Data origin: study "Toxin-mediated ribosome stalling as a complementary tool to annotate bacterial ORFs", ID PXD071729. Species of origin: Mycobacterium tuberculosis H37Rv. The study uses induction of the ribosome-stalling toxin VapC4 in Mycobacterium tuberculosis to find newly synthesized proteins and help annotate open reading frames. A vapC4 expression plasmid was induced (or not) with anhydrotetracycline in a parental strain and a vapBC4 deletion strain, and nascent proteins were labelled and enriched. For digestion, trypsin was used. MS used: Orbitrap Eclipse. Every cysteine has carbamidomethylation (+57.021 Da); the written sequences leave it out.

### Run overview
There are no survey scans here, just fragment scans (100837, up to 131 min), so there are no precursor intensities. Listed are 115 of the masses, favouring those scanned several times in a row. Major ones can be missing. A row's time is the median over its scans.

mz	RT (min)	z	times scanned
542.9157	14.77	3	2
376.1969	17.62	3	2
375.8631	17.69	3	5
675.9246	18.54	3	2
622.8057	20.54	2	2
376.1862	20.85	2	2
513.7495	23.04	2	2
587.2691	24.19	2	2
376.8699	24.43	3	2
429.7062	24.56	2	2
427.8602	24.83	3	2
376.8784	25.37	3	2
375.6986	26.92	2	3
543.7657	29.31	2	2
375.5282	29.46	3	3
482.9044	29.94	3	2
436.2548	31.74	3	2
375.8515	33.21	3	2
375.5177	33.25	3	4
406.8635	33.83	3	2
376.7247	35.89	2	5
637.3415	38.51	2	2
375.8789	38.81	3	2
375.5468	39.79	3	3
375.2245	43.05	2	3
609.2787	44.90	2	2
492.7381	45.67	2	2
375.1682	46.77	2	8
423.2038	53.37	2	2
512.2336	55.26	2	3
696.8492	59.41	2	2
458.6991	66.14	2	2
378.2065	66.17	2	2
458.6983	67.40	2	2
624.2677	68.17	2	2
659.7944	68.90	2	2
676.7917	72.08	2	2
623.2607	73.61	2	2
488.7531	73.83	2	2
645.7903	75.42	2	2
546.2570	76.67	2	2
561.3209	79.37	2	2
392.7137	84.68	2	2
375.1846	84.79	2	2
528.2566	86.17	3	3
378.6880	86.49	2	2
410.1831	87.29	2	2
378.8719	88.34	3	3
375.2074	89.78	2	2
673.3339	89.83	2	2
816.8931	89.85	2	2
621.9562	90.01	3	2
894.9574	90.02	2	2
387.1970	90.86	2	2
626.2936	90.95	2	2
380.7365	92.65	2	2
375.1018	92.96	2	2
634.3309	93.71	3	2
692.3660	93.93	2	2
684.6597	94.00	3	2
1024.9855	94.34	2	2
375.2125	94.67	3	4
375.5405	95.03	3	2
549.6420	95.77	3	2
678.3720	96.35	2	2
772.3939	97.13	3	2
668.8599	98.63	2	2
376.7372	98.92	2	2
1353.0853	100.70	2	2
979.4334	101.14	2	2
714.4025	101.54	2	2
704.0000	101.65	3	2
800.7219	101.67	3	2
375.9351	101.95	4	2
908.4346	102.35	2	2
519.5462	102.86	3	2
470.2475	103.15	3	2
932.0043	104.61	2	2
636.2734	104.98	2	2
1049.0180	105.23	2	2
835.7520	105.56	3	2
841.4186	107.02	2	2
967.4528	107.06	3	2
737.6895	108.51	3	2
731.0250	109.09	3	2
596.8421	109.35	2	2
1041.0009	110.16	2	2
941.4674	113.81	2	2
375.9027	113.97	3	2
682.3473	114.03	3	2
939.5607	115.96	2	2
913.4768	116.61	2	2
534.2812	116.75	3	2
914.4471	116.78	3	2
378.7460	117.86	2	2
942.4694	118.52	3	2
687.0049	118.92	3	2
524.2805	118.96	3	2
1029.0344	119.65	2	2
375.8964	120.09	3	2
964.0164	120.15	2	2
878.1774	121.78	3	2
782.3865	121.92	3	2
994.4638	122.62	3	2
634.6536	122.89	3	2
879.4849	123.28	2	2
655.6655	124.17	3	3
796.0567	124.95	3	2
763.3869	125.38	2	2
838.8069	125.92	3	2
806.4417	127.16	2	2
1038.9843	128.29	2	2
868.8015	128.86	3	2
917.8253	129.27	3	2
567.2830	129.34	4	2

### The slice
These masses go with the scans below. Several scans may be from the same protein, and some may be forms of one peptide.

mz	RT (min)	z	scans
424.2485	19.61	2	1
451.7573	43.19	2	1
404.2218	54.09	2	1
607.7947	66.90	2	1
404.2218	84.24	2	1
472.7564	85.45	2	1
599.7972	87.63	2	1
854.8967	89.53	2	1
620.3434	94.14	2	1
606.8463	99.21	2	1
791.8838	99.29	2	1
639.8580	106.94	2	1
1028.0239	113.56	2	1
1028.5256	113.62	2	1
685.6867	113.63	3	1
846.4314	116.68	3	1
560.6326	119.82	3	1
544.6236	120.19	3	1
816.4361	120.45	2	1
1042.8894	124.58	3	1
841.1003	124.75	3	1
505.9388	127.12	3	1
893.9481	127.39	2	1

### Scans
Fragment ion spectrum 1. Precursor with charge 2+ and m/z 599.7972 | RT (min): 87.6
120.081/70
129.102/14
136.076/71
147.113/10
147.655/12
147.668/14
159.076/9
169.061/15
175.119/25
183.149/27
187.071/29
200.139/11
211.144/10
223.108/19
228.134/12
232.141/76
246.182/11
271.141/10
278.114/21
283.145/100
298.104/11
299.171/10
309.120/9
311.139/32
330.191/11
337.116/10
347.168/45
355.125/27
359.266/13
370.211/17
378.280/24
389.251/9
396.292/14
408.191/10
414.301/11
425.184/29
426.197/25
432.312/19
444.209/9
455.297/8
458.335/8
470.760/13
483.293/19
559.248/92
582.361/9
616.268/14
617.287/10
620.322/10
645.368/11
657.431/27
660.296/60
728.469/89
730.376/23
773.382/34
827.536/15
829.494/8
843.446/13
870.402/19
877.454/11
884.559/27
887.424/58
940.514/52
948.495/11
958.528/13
Identified fragments:
m/z 175.12: y1
m/z 620.32: y6
m/z 877.45: y9
m/z 948.50: y10
m/z 223.11: a2
m/z 136.08: Y immonium
Likeliest peptide: SYAGTVASGVMR
Certainty: probable
Could also be: none
Probably mixed in: EGEGVAAQVLVK, 2+, precursor 600.34. Ions: y1 147.11, b2 187.07, y2 246.18, y3 359.27, y4 458.34, y6 657.43, y7 728.47, y8 827.54, y9 884.56

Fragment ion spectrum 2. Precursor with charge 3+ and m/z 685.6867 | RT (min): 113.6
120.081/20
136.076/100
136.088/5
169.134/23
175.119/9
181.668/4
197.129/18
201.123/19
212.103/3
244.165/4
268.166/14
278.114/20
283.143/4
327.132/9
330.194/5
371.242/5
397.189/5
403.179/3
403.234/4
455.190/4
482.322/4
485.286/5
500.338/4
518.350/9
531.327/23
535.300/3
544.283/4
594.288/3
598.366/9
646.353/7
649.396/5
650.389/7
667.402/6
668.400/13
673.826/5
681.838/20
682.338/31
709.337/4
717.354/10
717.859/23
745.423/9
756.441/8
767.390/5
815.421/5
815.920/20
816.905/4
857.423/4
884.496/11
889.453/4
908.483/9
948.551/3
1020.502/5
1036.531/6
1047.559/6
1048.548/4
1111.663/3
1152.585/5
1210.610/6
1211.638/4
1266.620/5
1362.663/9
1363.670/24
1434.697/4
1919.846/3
Identified fragments:
m/z 175.12: y1
m/z 371.24: y3
m/z 485.29: y4
m/z 598.37: y5
m/z 756.44: y7
m/z 884.50: y9
m/z 1047.56: y10
m/z 1210.61: y11
m/z 403.18: b4
m/z 646.35: y12-H2O^2
m/z 201.12: a2
m/z 455.19: YYGA internal
m/z 136.08: Y immonium
Likeliest peptide: DLSSLETVYYGASAINPVR
Certainty: secure
Could also be: none

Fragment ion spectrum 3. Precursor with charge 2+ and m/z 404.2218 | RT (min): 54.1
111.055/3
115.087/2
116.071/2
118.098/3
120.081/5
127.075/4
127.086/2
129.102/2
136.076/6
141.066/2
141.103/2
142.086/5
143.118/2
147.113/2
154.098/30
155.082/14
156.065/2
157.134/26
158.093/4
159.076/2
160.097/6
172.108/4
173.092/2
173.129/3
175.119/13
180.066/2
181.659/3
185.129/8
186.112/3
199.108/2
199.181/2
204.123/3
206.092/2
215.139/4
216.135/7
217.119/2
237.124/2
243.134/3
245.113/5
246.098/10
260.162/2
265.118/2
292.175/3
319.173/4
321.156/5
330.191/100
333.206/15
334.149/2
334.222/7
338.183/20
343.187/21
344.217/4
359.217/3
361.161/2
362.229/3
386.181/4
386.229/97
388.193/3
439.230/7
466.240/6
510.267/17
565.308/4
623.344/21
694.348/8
Identified fragments:
m/z 175.12: y1
m/z 338.18: y2
m/z 694.35: y6
m/z 185.13: b2
m/z 158.09: y1-NH3
m/z 321.16: y2-NH3
m/z 157.13: a2
m/z 136.08: Y immonium
Likeliest peptide: IAGLDYR
Certainty: probable
Could also be: none

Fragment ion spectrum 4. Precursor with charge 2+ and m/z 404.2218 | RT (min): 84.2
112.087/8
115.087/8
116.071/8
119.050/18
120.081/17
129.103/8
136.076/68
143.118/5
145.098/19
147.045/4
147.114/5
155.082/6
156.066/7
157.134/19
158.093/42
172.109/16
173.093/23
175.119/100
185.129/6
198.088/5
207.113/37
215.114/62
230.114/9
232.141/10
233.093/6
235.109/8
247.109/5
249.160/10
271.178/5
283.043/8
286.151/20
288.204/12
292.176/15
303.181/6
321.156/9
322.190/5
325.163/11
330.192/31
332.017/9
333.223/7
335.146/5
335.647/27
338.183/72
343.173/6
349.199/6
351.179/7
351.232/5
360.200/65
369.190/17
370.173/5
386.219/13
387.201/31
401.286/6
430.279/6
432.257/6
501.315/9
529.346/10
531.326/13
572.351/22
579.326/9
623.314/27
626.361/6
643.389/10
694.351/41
The same precursor as scan 3, but 30 min later. Shared peaks include scan 3's b2, y1, y2 and y6.
Identified fragments:
m/z 175.12: y1
m/z 338.18: y2
m/z 623.31: y5
m/z 694.35: y6
m/z 185.13: b2
m/z 158.09: y1-NH3
m/z 321.16: y2-NH3
m/z 157.13: a2
m/z 112.09: R-NH3 immonium
m/z 136.08: Y immonium
Likeliest peptide: IAGLDYR
Certainty: probable
Could also be: none

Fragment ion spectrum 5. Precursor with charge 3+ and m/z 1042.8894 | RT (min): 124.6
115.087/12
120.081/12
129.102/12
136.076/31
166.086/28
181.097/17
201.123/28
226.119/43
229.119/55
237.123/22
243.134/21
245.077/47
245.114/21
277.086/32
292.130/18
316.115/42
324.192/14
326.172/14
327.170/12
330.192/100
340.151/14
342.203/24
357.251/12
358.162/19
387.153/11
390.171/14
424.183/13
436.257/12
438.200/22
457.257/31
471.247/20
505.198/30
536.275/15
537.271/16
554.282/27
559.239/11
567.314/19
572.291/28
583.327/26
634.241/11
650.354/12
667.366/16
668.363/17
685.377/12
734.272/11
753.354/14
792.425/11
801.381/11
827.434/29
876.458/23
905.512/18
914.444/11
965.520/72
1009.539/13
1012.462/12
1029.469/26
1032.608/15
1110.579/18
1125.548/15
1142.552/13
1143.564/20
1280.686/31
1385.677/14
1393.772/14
Identified fragments:
m/z 1009.54: y10
m/z 1110.58: y11
m/z 1280.69: y13
m/z 1393.77: y14
m/z 965.52: y19^2
m/z 292.13: b2
m/z 129.10: y1-H2O
m/z 136.08: Y immonium
Likeliest peptide: YQPQPLVAADLPPDQVIGLTYTGGTTGKPK isolated at M+1
Certainty: uncertain
Could also be: none

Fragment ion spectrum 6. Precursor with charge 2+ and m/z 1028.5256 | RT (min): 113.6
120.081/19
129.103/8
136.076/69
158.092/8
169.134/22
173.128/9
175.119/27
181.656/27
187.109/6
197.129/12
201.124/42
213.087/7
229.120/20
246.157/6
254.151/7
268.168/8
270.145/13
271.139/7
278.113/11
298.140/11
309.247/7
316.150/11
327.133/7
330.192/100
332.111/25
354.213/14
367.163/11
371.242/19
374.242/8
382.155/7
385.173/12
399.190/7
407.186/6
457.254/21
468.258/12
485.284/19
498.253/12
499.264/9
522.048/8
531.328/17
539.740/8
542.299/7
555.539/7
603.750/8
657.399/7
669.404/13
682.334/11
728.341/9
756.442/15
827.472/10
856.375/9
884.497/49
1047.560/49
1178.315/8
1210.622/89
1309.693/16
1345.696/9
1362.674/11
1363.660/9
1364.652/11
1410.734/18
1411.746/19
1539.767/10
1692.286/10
Identified fragments:
m/z 175.12: y1
m/z 371.24: y3
m/z 485.28: y4
m/z 669.40: y6
m/z 756.44: y7
m/z 827.47: y8
m/z 884.50: y9
m/z 1047.56: y10
m/z 1210.62: y11
m/z 1309.69: y12
m/z 1410.73: y13
m/z 229.12: b2
m/z 316.15: b3
m/z 158.09: y1-NH3
m/z 354.21: y3-NH3
m/z 468.26: y4-NH3
m/z 298.14: b3-H2O
m/z 385.17: b4-H2O
m/z 498.25: b5-H2O
m/z 728.34: b7-H2O
m/z 201.12: a2
m/z 169.13: PV-CO internal
m/z 197.13: PV internal
m/z 327.13: YY internal
m/z 136.08: Y immonium
m/z 1411.75: y13 isotope
Likeliest peptide: DLSSLETVYYGASAINPVR isolated at M+1
Certainty: secure
Could also be: none

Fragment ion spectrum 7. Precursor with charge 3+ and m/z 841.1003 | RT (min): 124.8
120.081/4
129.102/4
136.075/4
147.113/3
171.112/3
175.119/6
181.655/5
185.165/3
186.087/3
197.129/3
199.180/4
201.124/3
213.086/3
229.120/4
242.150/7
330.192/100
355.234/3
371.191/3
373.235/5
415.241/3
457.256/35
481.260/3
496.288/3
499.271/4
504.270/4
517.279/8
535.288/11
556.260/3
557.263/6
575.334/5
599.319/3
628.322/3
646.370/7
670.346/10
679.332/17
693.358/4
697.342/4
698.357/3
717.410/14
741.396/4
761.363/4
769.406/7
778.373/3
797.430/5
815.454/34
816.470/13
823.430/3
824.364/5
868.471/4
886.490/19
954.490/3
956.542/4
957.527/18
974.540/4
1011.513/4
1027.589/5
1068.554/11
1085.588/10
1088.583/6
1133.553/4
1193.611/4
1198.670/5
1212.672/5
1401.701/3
Identified fragments:
m/z 175.12: y1
m/z 575.33: y5
m/z 646.37: y6
m/z 717.41: y7
m/z 816.47: y8
m/z 974.54: y10
m/z 1088.58: y11
m/z 1401.70: y14
m/z 186.09: b2
m/z 778.37: b8
m/z 956.54: y10-H2O
m/z 957.53: y10-NH3
m/z 120.08: F immonium
Likeliest peptide: NASTGSFILIDPDTNGTVAAGMVLR isolated at M+1
Certainty: probable
Could also be: none

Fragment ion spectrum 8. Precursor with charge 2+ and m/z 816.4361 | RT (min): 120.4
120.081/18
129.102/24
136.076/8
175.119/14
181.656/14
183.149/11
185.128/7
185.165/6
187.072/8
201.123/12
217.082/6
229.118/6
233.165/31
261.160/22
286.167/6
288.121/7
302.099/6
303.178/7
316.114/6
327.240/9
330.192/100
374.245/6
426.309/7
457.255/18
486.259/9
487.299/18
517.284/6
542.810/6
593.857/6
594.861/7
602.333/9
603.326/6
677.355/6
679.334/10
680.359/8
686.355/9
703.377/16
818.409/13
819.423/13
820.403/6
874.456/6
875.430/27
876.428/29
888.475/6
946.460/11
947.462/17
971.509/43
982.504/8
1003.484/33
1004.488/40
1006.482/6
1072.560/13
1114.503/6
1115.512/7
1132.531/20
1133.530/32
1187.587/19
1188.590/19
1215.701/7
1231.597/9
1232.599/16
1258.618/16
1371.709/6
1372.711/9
Identified fragments:
m/z 175.12: y1
m/z 874.46: y7
m/z 971.51: y8
m/z 486.26: y8^2
m/z 1072.56: y9
m/z 1187.59: y10
m/z 1258.62: y11
m/z 1371.71: y12
m/z 686.36: y12^2
m/z 261.16: b2
m/z 374.25: b3
m/z 677.36: y12-H2O^2
m/z 233.17: a2
m/z 288.12: ADT internal
m/z 120.08: F immonium
m/z 136.08: Y immonium
m/z 1188.59: y10 isotope
m/z 1372.71: y12 isotope
Likeliest peptide: FIIADTPGHIQYTR
Certainty: probable
Could also be: none
Probably mixed in: KVVVTKDETTIVEGAGDTDAIAGR, 3+, precursor 815.77. Ions: y3 303.18, b3 327.24, b4 426.31, y5 487.30, y7 703.38, y9 875.43, y10 946.46, y11 1003.48, y12 1132.53, y13 1231.60

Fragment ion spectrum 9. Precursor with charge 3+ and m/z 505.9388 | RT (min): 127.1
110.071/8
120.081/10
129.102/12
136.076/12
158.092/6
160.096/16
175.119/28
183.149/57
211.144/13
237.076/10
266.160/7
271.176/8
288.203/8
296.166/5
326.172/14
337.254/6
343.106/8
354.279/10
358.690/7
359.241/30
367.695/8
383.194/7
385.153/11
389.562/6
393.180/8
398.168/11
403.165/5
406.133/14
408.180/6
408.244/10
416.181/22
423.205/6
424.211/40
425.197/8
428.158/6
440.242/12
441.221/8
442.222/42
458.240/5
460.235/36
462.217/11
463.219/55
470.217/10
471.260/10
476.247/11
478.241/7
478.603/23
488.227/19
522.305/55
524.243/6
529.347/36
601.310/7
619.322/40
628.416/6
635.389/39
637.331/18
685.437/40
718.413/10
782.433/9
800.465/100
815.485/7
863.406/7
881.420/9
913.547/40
Identified fragments:
m/z 175.12: y1
m/z 288.20: y2
m/z 359.24: y3
m/z 522.31: y4
m/z 635.39: y5
m/z 782.43: y6
m/z 440.24: y7^2
m/z 524.24: b5
m/z 637.33: b6
m/z 367.70: b7^2
m/z 881.42: b8
m/z 158.09: y1-NH3
m/z 271.18: y2-NH3
m/z 408.24: y7-CH4SO^2
m/z 619.32: b6-H2O
m/z 358.69: b7-H2O^2
m/z 863.41: b8-H2O
m/z 110.07: H immonium
m/z 136.08: Y immonium
Likeliest peptide: EGVHTLPM(+15.99)LYALR
Certainty: secure
Could also be: none

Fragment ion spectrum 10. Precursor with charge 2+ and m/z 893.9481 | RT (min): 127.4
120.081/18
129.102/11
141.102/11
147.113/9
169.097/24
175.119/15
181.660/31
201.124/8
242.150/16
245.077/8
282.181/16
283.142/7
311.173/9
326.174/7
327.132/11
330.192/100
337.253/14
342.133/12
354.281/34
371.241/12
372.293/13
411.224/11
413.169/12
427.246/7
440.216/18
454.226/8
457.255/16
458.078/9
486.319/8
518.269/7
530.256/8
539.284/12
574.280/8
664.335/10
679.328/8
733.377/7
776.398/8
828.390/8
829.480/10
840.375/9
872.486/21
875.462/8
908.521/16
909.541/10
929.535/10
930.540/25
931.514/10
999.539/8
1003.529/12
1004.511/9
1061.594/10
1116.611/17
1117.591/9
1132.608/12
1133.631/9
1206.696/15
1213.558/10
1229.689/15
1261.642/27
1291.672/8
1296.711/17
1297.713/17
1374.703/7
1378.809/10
Identified fragments:
m/z 147.11: y1
m/z 829.48: y8
m/z 1132.61: y11
m/z 1261.64: y12
m/z 245.08: b2
m/z 342.13: b3
m/z 413.17: b4
m/z 129.10: y1-H2O
m/z 457.26: y9-NH3^2
Likeliest peptide: DEPAIEAMTAEIQAAVK
Certainty: secure
Could also be: none
Probably mixed in: SGDGAGILIQVPDEFLR, 2+, precursor 893.97. Ions: y1 175.12, y6 776.40, y7 875.46, y8 1003.53, y9 1116.61, y10 1229.69

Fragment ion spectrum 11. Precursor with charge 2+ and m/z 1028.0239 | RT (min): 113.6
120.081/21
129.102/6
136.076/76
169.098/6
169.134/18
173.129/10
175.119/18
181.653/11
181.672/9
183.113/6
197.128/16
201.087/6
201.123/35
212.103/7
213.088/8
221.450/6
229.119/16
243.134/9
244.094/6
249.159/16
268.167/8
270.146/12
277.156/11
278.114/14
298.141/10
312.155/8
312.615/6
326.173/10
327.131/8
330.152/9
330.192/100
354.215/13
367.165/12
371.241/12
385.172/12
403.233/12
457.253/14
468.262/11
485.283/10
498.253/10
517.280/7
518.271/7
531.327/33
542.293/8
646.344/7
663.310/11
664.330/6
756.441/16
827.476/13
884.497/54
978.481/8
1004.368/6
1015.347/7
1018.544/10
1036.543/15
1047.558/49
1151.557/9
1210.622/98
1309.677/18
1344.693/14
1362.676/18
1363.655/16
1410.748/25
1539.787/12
The same neutral mass as scan 2, at another charge and at about the same time. Recurring here: scan 2's y1, y3, y4, y7, y9, y10 and y11.
Identified fragments:
m/z 175.12: y1
m/z 371.24: y3
m/z 485.28: y4
m/z 756.44: y7
m/z 827.48: y8
m/z 884.50: y9
m/z 1047.56: y10
m/z 1210.62: y11
m/z 1309.68: y12
m/z 1410.75: y13
m/z 1539.79: y14
m/z 229.12: b2
m/z 354.22: y3-NH3
m/z 468.26: y4-NH3
m/z 646.34: y12-H2O^2
m/z 298.14: b3-H2O
m/z 385.17: b4-H2O
m/z 498.25: b5-H2O
m/z 201.12: a2
m/z 169.13: PV-CO internal
m/z 197.13: PV internal
m/z 212.10: NP internal
m/z 243.13: LE internal
m/z 136.08: Y immonium
Likeliest peptide: DLSSLETVYYGASAINPVR
Certainty: secure
Could also be: none

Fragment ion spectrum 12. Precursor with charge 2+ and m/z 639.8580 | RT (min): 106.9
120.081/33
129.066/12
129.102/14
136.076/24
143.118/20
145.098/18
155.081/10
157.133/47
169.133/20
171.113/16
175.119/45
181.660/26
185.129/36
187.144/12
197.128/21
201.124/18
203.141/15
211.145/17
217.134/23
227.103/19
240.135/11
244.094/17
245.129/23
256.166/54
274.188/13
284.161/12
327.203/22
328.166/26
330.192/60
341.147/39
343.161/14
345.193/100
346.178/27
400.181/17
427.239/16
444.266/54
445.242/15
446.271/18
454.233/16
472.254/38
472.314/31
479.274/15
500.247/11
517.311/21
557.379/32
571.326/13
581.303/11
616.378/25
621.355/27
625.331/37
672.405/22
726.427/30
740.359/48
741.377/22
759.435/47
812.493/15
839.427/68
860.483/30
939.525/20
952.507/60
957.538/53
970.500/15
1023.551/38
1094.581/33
Identified fragments:
m/z 175.12: y1
m/z 625.33: y5
m/z 740.36: y6
m/z 839.43: y7
m/z 952.51: y8
m/z 1023.55: y9
m/z 1094.58: y10
m/z 185.13: b2
m/z 256.17: b3
m/z 327.20: b4
m/z 445.24: y4-NH3
m/z 157.13: a2
m/z 136.08: Y immonium
Likeliest peptide: ALAALVDYTVSR
Certainty: secure
Could also be: none
Probably mixed in: TAPFTVVGADPTSDIAVVR, 3+, precursor 639.34. Ions: y2 274.19, y5 557.38, y6 672.41, y7 759.44, y8 860.48, y9 957.54

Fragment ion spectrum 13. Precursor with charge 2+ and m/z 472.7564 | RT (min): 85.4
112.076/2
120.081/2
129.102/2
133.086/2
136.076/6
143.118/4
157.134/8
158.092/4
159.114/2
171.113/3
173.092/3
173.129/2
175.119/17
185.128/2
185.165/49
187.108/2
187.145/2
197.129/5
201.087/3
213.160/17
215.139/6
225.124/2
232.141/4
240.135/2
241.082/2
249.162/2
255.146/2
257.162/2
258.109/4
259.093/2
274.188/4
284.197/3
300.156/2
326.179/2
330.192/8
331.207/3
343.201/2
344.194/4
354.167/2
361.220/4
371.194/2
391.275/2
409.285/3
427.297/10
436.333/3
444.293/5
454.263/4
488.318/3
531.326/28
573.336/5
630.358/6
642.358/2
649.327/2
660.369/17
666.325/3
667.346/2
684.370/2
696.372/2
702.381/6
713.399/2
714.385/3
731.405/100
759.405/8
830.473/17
Identified fragments:
m/z 175.12: y1
m/z 232.14: y2
m/z 331.21: y3
m/z 444.29: y4
m/z 573.34: y5
m/z 702.38: y6
m/z 158.09: y1-NH3
m/z 684.37: y6-H2O
m/z 225.12: b2-H2O
m/z 354.17: b3-H2O
m/z 215.14: a2
Likeliest peptide: ELEELVGR
Certainty: probable
Could also be: none
Probably mixed in: IVAEGLSVR, 2+, precursor 472.28. Ions: b2 213.16, y2 274.19, b3 284.20, y3 361.22, y5 531.33, y6 660.37, y7 731.41, y8 830.47

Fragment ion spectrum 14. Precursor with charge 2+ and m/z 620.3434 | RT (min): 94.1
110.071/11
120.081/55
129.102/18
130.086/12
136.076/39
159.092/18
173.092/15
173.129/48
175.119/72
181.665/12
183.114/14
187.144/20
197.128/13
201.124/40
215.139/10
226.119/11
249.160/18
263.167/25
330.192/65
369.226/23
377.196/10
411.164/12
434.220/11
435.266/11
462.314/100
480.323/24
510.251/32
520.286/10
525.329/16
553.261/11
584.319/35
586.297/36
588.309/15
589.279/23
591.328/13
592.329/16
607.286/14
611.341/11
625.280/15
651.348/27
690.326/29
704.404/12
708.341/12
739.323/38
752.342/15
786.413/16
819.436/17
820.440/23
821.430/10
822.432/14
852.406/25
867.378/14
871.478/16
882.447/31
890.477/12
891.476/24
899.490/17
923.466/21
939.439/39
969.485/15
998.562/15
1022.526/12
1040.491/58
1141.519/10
Identified fragments:
m/z 175.12: y1
m/z 369.23: y3
m/z 525.33: y4
m/z 520.29: y9^2
m/z 201.12: b2
m/z 871.48: b8
m/z 821.43: y7-H2O
m/z 822.43: y7-NH3
m/z 923.47: y8-NH3
m/z 183.11: b2-H2O
m/z 173.13: a2
m/z 611.34: parent-H2O^2
Likeliest peptide: SLVTAQDRPPR
Certainty: probable
Could also be: none
Probably mixed in: VTTSLNDMGFR, 2+, precursor 620.80. Ions: y4 510.25, y5 625.28, y6 739.32, y7 852.41, y8 939.44, y9 1040.49

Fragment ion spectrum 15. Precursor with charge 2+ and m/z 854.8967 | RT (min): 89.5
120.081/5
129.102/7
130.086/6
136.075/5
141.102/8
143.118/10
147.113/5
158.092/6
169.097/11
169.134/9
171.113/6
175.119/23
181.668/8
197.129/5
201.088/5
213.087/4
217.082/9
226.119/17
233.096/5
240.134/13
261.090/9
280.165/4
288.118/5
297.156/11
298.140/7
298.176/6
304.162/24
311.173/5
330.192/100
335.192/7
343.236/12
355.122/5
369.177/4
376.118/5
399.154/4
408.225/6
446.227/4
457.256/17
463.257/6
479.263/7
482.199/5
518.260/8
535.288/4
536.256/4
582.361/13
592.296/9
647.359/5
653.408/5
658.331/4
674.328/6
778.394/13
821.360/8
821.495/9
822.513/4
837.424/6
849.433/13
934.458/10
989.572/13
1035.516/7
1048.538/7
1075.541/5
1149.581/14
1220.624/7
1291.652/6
Identified fragments:
m/z 147.11: y1
m/z 335.19: y3
m/z 463.26: y4
m/z 592.30: y5
m/z 778.39: y7
m/z 849.43: y8
m/z 1035.52: y9
m/z 518.26: y9^2
m/z 171.11: b2
m/z 129.10: y1-H2O
m/z 130.09: y1-NH3
m/z 446.23: y4-NH3
m/z 143.12: a2
Likeliest peptide: AVMEDQWASVEQTSK
Certainty: secure
Could also be: none

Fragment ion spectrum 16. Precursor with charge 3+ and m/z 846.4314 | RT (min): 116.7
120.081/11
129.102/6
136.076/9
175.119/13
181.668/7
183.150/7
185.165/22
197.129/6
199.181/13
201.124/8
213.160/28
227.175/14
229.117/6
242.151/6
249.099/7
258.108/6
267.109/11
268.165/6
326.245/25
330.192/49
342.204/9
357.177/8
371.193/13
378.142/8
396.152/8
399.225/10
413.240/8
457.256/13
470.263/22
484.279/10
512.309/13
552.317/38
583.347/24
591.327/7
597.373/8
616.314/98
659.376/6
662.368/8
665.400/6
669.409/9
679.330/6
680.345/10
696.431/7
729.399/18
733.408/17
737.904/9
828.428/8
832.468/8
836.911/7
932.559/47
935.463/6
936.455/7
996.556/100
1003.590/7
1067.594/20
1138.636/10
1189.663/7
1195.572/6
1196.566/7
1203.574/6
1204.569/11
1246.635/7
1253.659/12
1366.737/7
Identified fragments:
m/z 175.12: y1
m/z 591.33: y5
m/z 662.37: y6
m/z 733.41: y7
m/z 832.47: y8
m/z 669.41: y7-CH4SO
m/z 120.08: F immonium
Likeliest peptide: NASTGSFILIDPDTNGTVAAGM(+15.99)VLR isolated at M+1
Certainty: uncertain
Could also be: none

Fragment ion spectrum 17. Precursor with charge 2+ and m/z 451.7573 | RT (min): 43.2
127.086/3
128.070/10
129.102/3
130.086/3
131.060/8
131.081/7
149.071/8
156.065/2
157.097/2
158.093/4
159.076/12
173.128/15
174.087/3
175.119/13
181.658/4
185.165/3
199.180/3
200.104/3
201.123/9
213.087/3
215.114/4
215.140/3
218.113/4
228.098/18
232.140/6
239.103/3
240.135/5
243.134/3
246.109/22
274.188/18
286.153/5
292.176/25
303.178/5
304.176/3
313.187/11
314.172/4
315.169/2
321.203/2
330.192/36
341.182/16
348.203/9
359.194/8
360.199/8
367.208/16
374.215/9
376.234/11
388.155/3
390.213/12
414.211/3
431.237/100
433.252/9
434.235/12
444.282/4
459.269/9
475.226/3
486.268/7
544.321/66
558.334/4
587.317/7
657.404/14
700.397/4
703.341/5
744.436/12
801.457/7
Identified fragments:
m/z 175.12: y1
m/z 232.14: y2
m/z 303.18: y3
m/z 374.22: y4
m/z 431.24: y5
m/z 544.32: y6
m/z 657.40: y7
m/z 744.44: y8
m/z 801.46: y9
m/z 159.08: b2
m/z 246.11: b3
m/z 359.19: b4
m/z 158.09: y1-NH3
m/z 215.11: y2-NH3
m/z 286.15: y3-NH3
m/z 414.21: y5-NH3
m/z 228.10: b3-H2O
m/z 341.18: b4-H2O
m/z 131.08: a2
m/z 218.11: a3
m/z 173.13: SL-CO internal
m/z 200.10: GAA internal
m/z 201.12: SL internal
m/z 313.19: IGAA internal
Likeliest peptide: TGSLIGAAGR
Certainty: secure
Could also be: none
Probably mixed in: NSLTPDVR, 2+, precursor 451.24. Ions: y2 274.19, b3 315.17, y4 486.27, y5 587.32, y6 700.40

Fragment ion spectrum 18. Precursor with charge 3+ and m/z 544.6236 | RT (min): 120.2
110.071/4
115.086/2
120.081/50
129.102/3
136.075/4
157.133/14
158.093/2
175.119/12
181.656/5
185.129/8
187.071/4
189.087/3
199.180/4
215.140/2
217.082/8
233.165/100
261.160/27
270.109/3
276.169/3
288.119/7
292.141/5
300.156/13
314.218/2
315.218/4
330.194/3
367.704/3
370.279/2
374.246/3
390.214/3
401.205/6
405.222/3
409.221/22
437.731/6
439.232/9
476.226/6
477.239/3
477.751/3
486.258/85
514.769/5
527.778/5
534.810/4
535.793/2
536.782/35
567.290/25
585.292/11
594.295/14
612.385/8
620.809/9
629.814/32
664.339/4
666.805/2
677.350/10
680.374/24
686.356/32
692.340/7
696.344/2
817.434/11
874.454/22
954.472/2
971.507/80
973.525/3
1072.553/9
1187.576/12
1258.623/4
The same neutral mass as scan 8, in a different charge state and at about the same time. Shared peaks include scan 8's y1, y7, y8, y8^2, y9, y10, y11 and y12^2.
Identified fragments:
m/z 175.12: y1
m/z 276.17: y2
m/z 439.23: y3
m/z 567.29: y4
m/z 680.37: y5
m/z 817.43: y6
m/z 409.22: y6^2
m/z 874.45: y7
m/z 437.73: y7^2
m/z 971.51: y8
m/z 486.26: y8^2
m/z 1072.55: y9
m/z 536.78: y9^2
m/z 1187.58: y10
m/z 594.30: y10^2
m/z 1258.62: y11
m/z 629.81: y11^2
m/z 686.36: y12^2
m/z 261.16: b2
m/z 374.25: b3
m/z 158.09: y1-NH3
m/z 527.78: y9-H2O^2
m/z 585.29: y10-H2O^2
m/z 620.81: y11-H2O^2
m/z 677.35: y12-H2O^2
m/z 233.17: a2
m/z 157.13: IA-CO internal
m/z 185.13: IA internal
m/z 187.07: AD internal
m/z 189.09: DT-CO internal
m/z 217.08: DT internal
m/z 270.11: ADT-H2O internal
m/z 288.12: ADT internal
m/z 292.14: PGH internal
m/z 300.16: IAD internal
m/z 401.21: IADT internal
m/z 696.34: PGHIQY internal
m/z 110.07: H immonium
m/z 120.08: F immonium
m/z 136.08: Y immonium
Likeliest peptide: FIIADTPGHIQYTR
Certainty: secure
Could also be: none

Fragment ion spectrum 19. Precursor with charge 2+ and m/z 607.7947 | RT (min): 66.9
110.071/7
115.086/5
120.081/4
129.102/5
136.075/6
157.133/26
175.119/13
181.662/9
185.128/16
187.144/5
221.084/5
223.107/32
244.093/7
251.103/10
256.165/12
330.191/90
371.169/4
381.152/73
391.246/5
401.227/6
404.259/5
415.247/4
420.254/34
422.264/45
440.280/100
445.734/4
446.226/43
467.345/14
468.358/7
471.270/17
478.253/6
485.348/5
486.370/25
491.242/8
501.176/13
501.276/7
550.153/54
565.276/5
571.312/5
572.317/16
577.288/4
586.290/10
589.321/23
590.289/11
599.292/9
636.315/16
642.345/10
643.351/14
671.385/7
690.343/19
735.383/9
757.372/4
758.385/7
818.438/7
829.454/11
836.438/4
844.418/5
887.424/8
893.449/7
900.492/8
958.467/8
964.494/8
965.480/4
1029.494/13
Compared with scan 1, this peptide measures about 16.00 Da heavier. Shared peaks include scan 1's y1. Moved by the same mass: scan 1's y6 to 636.32, y10 to 964.49.
Identified fragments:
m/z 175.12: y1
m/z 478.25: y4
m/z 565.28: y5
m/z 636.32: y6
m/z 735.38: y7
m/z 836.44: y8
m/z 964.49: y10
m/z 251.10: b2
m/z 893.45: b10
m/z 501.28: y5-CH4SO
m/z 572.32: y6-CH4SO
m/z 671.39: y7-CH4SO
m/z 829.45: y9-CH4SO
m/z 900.49: y10-CH4SO
m/z 223.11: a2
m/z 599.29: parent-NH3^2
m/z 136.08: Y immonium
Likeliest peptide: SYAGTVASGVM(+15.99)R
Certainty: probable
Could also be: none
Probably mixed in: ALAAEDPVPSDK, 2+, precursor 606.81. Ions: b2 185.13, b3 256.17, y4 446.23, y6 642.35, y7 757.37

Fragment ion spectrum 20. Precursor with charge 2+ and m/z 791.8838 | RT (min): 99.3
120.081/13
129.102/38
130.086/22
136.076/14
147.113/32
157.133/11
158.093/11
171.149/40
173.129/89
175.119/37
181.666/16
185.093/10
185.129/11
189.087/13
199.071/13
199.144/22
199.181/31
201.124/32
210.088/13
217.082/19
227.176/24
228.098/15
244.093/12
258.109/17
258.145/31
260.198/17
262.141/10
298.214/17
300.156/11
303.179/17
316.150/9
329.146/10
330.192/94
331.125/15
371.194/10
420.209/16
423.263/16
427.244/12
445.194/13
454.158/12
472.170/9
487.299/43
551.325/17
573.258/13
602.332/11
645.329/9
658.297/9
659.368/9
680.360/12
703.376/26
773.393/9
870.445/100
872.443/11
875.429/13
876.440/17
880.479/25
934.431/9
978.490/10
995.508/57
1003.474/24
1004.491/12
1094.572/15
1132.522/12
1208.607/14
Identified fragments:
m/z 147.11: y1
m/z 260.20: y2
m/z 423.26: y3
m/z 551.33: y4
m/z 680.36: y5
m/z 880.48: y7
m/z 995.51: y8
m/z 1094.57: y9
m/z 1208.61: y10
m/z 129.10: y1-H2O
m/z 130.09: y1-NH3
m/z 978.49: y8-NH3
m/z 228.10: b3-H2O
m/z 472.17: b5-NH3
m/z 316.15: DSI internal
m/z 329.15: NVD internal
m/z 331.13: SEN internal
m/z 371.19: IEQ internal
m/z 445.19: DSIE internal
m/z 136.08: Y immonium
Likeliest peptide: GTSENVDSIEQYLK
Certainty: secure
Could also be: none

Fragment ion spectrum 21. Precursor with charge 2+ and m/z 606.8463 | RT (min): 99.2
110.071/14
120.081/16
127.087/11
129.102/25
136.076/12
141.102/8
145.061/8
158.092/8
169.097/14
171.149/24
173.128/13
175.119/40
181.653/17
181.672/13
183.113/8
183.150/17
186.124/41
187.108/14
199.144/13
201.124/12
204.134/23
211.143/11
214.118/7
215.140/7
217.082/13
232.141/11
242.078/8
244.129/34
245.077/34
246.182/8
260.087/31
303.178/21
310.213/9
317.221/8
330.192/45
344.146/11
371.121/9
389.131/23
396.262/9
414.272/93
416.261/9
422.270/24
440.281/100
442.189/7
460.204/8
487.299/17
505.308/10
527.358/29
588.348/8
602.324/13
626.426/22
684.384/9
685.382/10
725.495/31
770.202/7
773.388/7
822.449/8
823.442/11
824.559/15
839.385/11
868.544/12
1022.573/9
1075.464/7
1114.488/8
Identified fragments:
m/z 204.13: y2
m/z 317.22: y3
m/z 414.27: y4
m/z 527.36: y5
m/z 626.43: y6
m/z 725.50: y7
m/z 824.56: y8
m/z 145.06: b2
m/z 260.09: b3
m/z 389.13: b4
m/z 129.10: y1-H2O
m/z 186.12: y2-H2O
m/z 187.11: y2-NH3
m/z 396.26: y4-H2O
m/z 242.08: b3-H2O
m/z 371.12: b4-H2O
m/z 310.21: VLP internal
m/z 344.15: DEV internal
Likeliest peptide: SGDEVVVLPIGK
Certainty: secure
Could also be: none

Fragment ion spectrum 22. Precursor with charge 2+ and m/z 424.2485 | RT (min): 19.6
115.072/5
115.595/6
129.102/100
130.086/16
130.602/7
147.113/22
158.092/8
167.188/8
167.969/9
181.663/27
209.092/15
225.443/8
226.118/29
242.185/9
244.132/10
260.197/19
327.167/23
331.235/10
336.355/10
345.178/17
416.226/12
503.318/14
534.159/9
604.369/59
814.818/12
Identified fragments:
m/z 147.11: y1
m/z 260.20: y2
m/z 331.24: y3
m/z 503.32: y5
m/z 604.37: y6
m/z 244.13: b2
m/z 345.18: b3
m/z 129.10: y1-H2O
m/z 130.09: y1-NH3
m/z 242.19: y2-H2O
m/z 226.12: b2-H2O
m/z 327.17: b3-H2O
Likeliest peptide: DKTATALK
Certainty: secure
Could also be: none

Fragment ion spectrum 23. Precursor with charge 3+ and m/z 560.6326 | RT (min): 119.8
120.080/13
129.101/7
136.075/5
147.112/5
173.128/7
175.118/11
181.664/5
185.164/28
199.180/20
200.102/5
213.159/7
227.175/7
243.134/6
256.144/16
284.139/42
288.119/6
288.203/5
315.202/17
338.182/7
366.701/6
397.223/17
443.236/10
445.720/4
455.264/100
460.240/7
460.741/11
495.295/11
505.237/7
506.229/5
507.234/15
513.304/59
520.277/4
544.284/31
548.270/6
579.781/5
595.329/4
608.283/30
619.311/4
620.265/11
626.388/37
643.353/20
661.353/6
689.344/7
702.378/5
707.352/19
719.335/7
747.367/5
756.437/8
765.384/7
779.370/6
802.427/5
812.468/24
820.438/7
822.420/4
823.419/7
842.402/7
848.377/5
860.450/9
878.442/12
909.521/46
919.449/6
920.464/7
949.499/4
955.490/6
Identified fragments:
m/z 175.12: y1
m/z 507.23: y4
m/z 608.28: y5
m/z 707.35: y6
m/z 820.44: y7
m/z 227.18: b2
m/z 661.35: b6
m/z 860.45: b8
m/z 443.24: y4-CH4SO
m/z 544.28: y5-CH4SO
m/z 689.34: y6-H2O
m/z 756.44: y7-CH4SO
m/z 802.43: y7-H2O
m/z 643.35: b6-H2O
m/z 199.18: a2
m/z 288.12: ADT internal
m/z 120.08: F immonium
Likeliest peptide: IIADTFAQLVTGQM(+15.99)R
Certainty: secure
Could also be: none
Probably mixed in: VLPWIPTPAK, 2+, precursor 561.34. Ions: y1 147.11, b2 213.16, y3 315.20, y5 513.30, y6 626.39, y7 812.47, y8 909.52

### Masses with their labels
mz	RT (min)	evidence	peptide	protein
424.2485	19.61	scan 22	DKTATALK	cysNC
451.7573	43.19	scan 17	TGSLIGAAGR	grcC1
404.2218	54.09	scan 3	IAGLDYR	cysNC
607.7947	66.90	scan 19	SYAGTVASGVM(+15.99)R	cysNC
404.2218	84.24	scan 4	IAGLDYR	cysNC
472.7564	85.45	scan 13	ELEELVGR	Rv1425
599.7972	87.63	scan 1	SYAGTVASGVMR	cysNC
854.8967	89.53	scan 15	AVMEDQWASVEQTSK	cysNC
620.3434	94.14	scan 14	SLVTAQDRPPR	cysNC
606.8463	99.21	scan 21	SGDEVVVLPIGK	cysNC
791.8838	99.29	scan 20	GTSENVDSIEQYLK	grcC1
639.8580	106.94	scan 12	ALAALVDYTVSR	grcC1
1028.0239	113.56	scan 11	DLSSLETVYYGASAINPVR	fadD8
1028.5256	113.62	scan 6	DLSSLETVYYGASAINPVR isolated at M+1	fadD8
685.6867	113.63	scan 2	DLSSLETVYYGASAINPVR	fadD8
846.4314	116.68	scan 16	NASTGSFILIDPDTNGTVAAGM(+15.99)VLR isolated at M+1 (uncertain)	cysNC, if the peptide is right
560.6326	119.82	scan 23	IIADTFAQLVTGQM(+15.99)R	grcC1
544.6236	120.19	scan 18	FIIADTPGHIQYTR	cysNC
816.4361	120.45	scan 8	FIIADTPGHIQYTR	cysNC
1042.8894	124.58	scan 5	YQPQPLVAADLPPDQVIGLTYTGGTTGKPK isolated at M+1 (uncertain)	fadD8, if the peptide is right
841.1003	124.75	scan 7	NASTGSFILIDPDTNGTVAAGMVLR isolated at M+1	cysNC
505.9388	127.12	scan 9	EGVHTLPM(+15.99)LYALR	grcC1
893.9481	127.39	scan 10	DEPAIEAMTAEIQAAVK	fadD8

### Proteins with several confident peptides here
- Scans 1, 3, 4, 7, 8, 14, 15, 18, 19, 21 and 22: 8 peptides of Bifunctional enzyme CysN/CysC (cysNC, P9WNM5). These scans cover residues 30-44, 84-97, 240-263, 347-353, 362-369, 392-416 and 432-442 of its 614 residues. Scan 16 may belong here too.
- Scans 2, 6, 10 and 11: 2 peptides of Medium/long-chain-fatty-acid--CoA ligase FadD8 (fadD8, O06417). These scans cover residues 322-340 and 511-527 of its 571 residues. Scan 5 may belong here too.
- Scans 9, 12, 17, 20 and 23: 5 peptides of Nonaprenyl diphosphate synthase (grcC1, O06428). These scans cover residues 146-160, 164-177, 183-192, 245-257 and 322-333 of its 335 residues.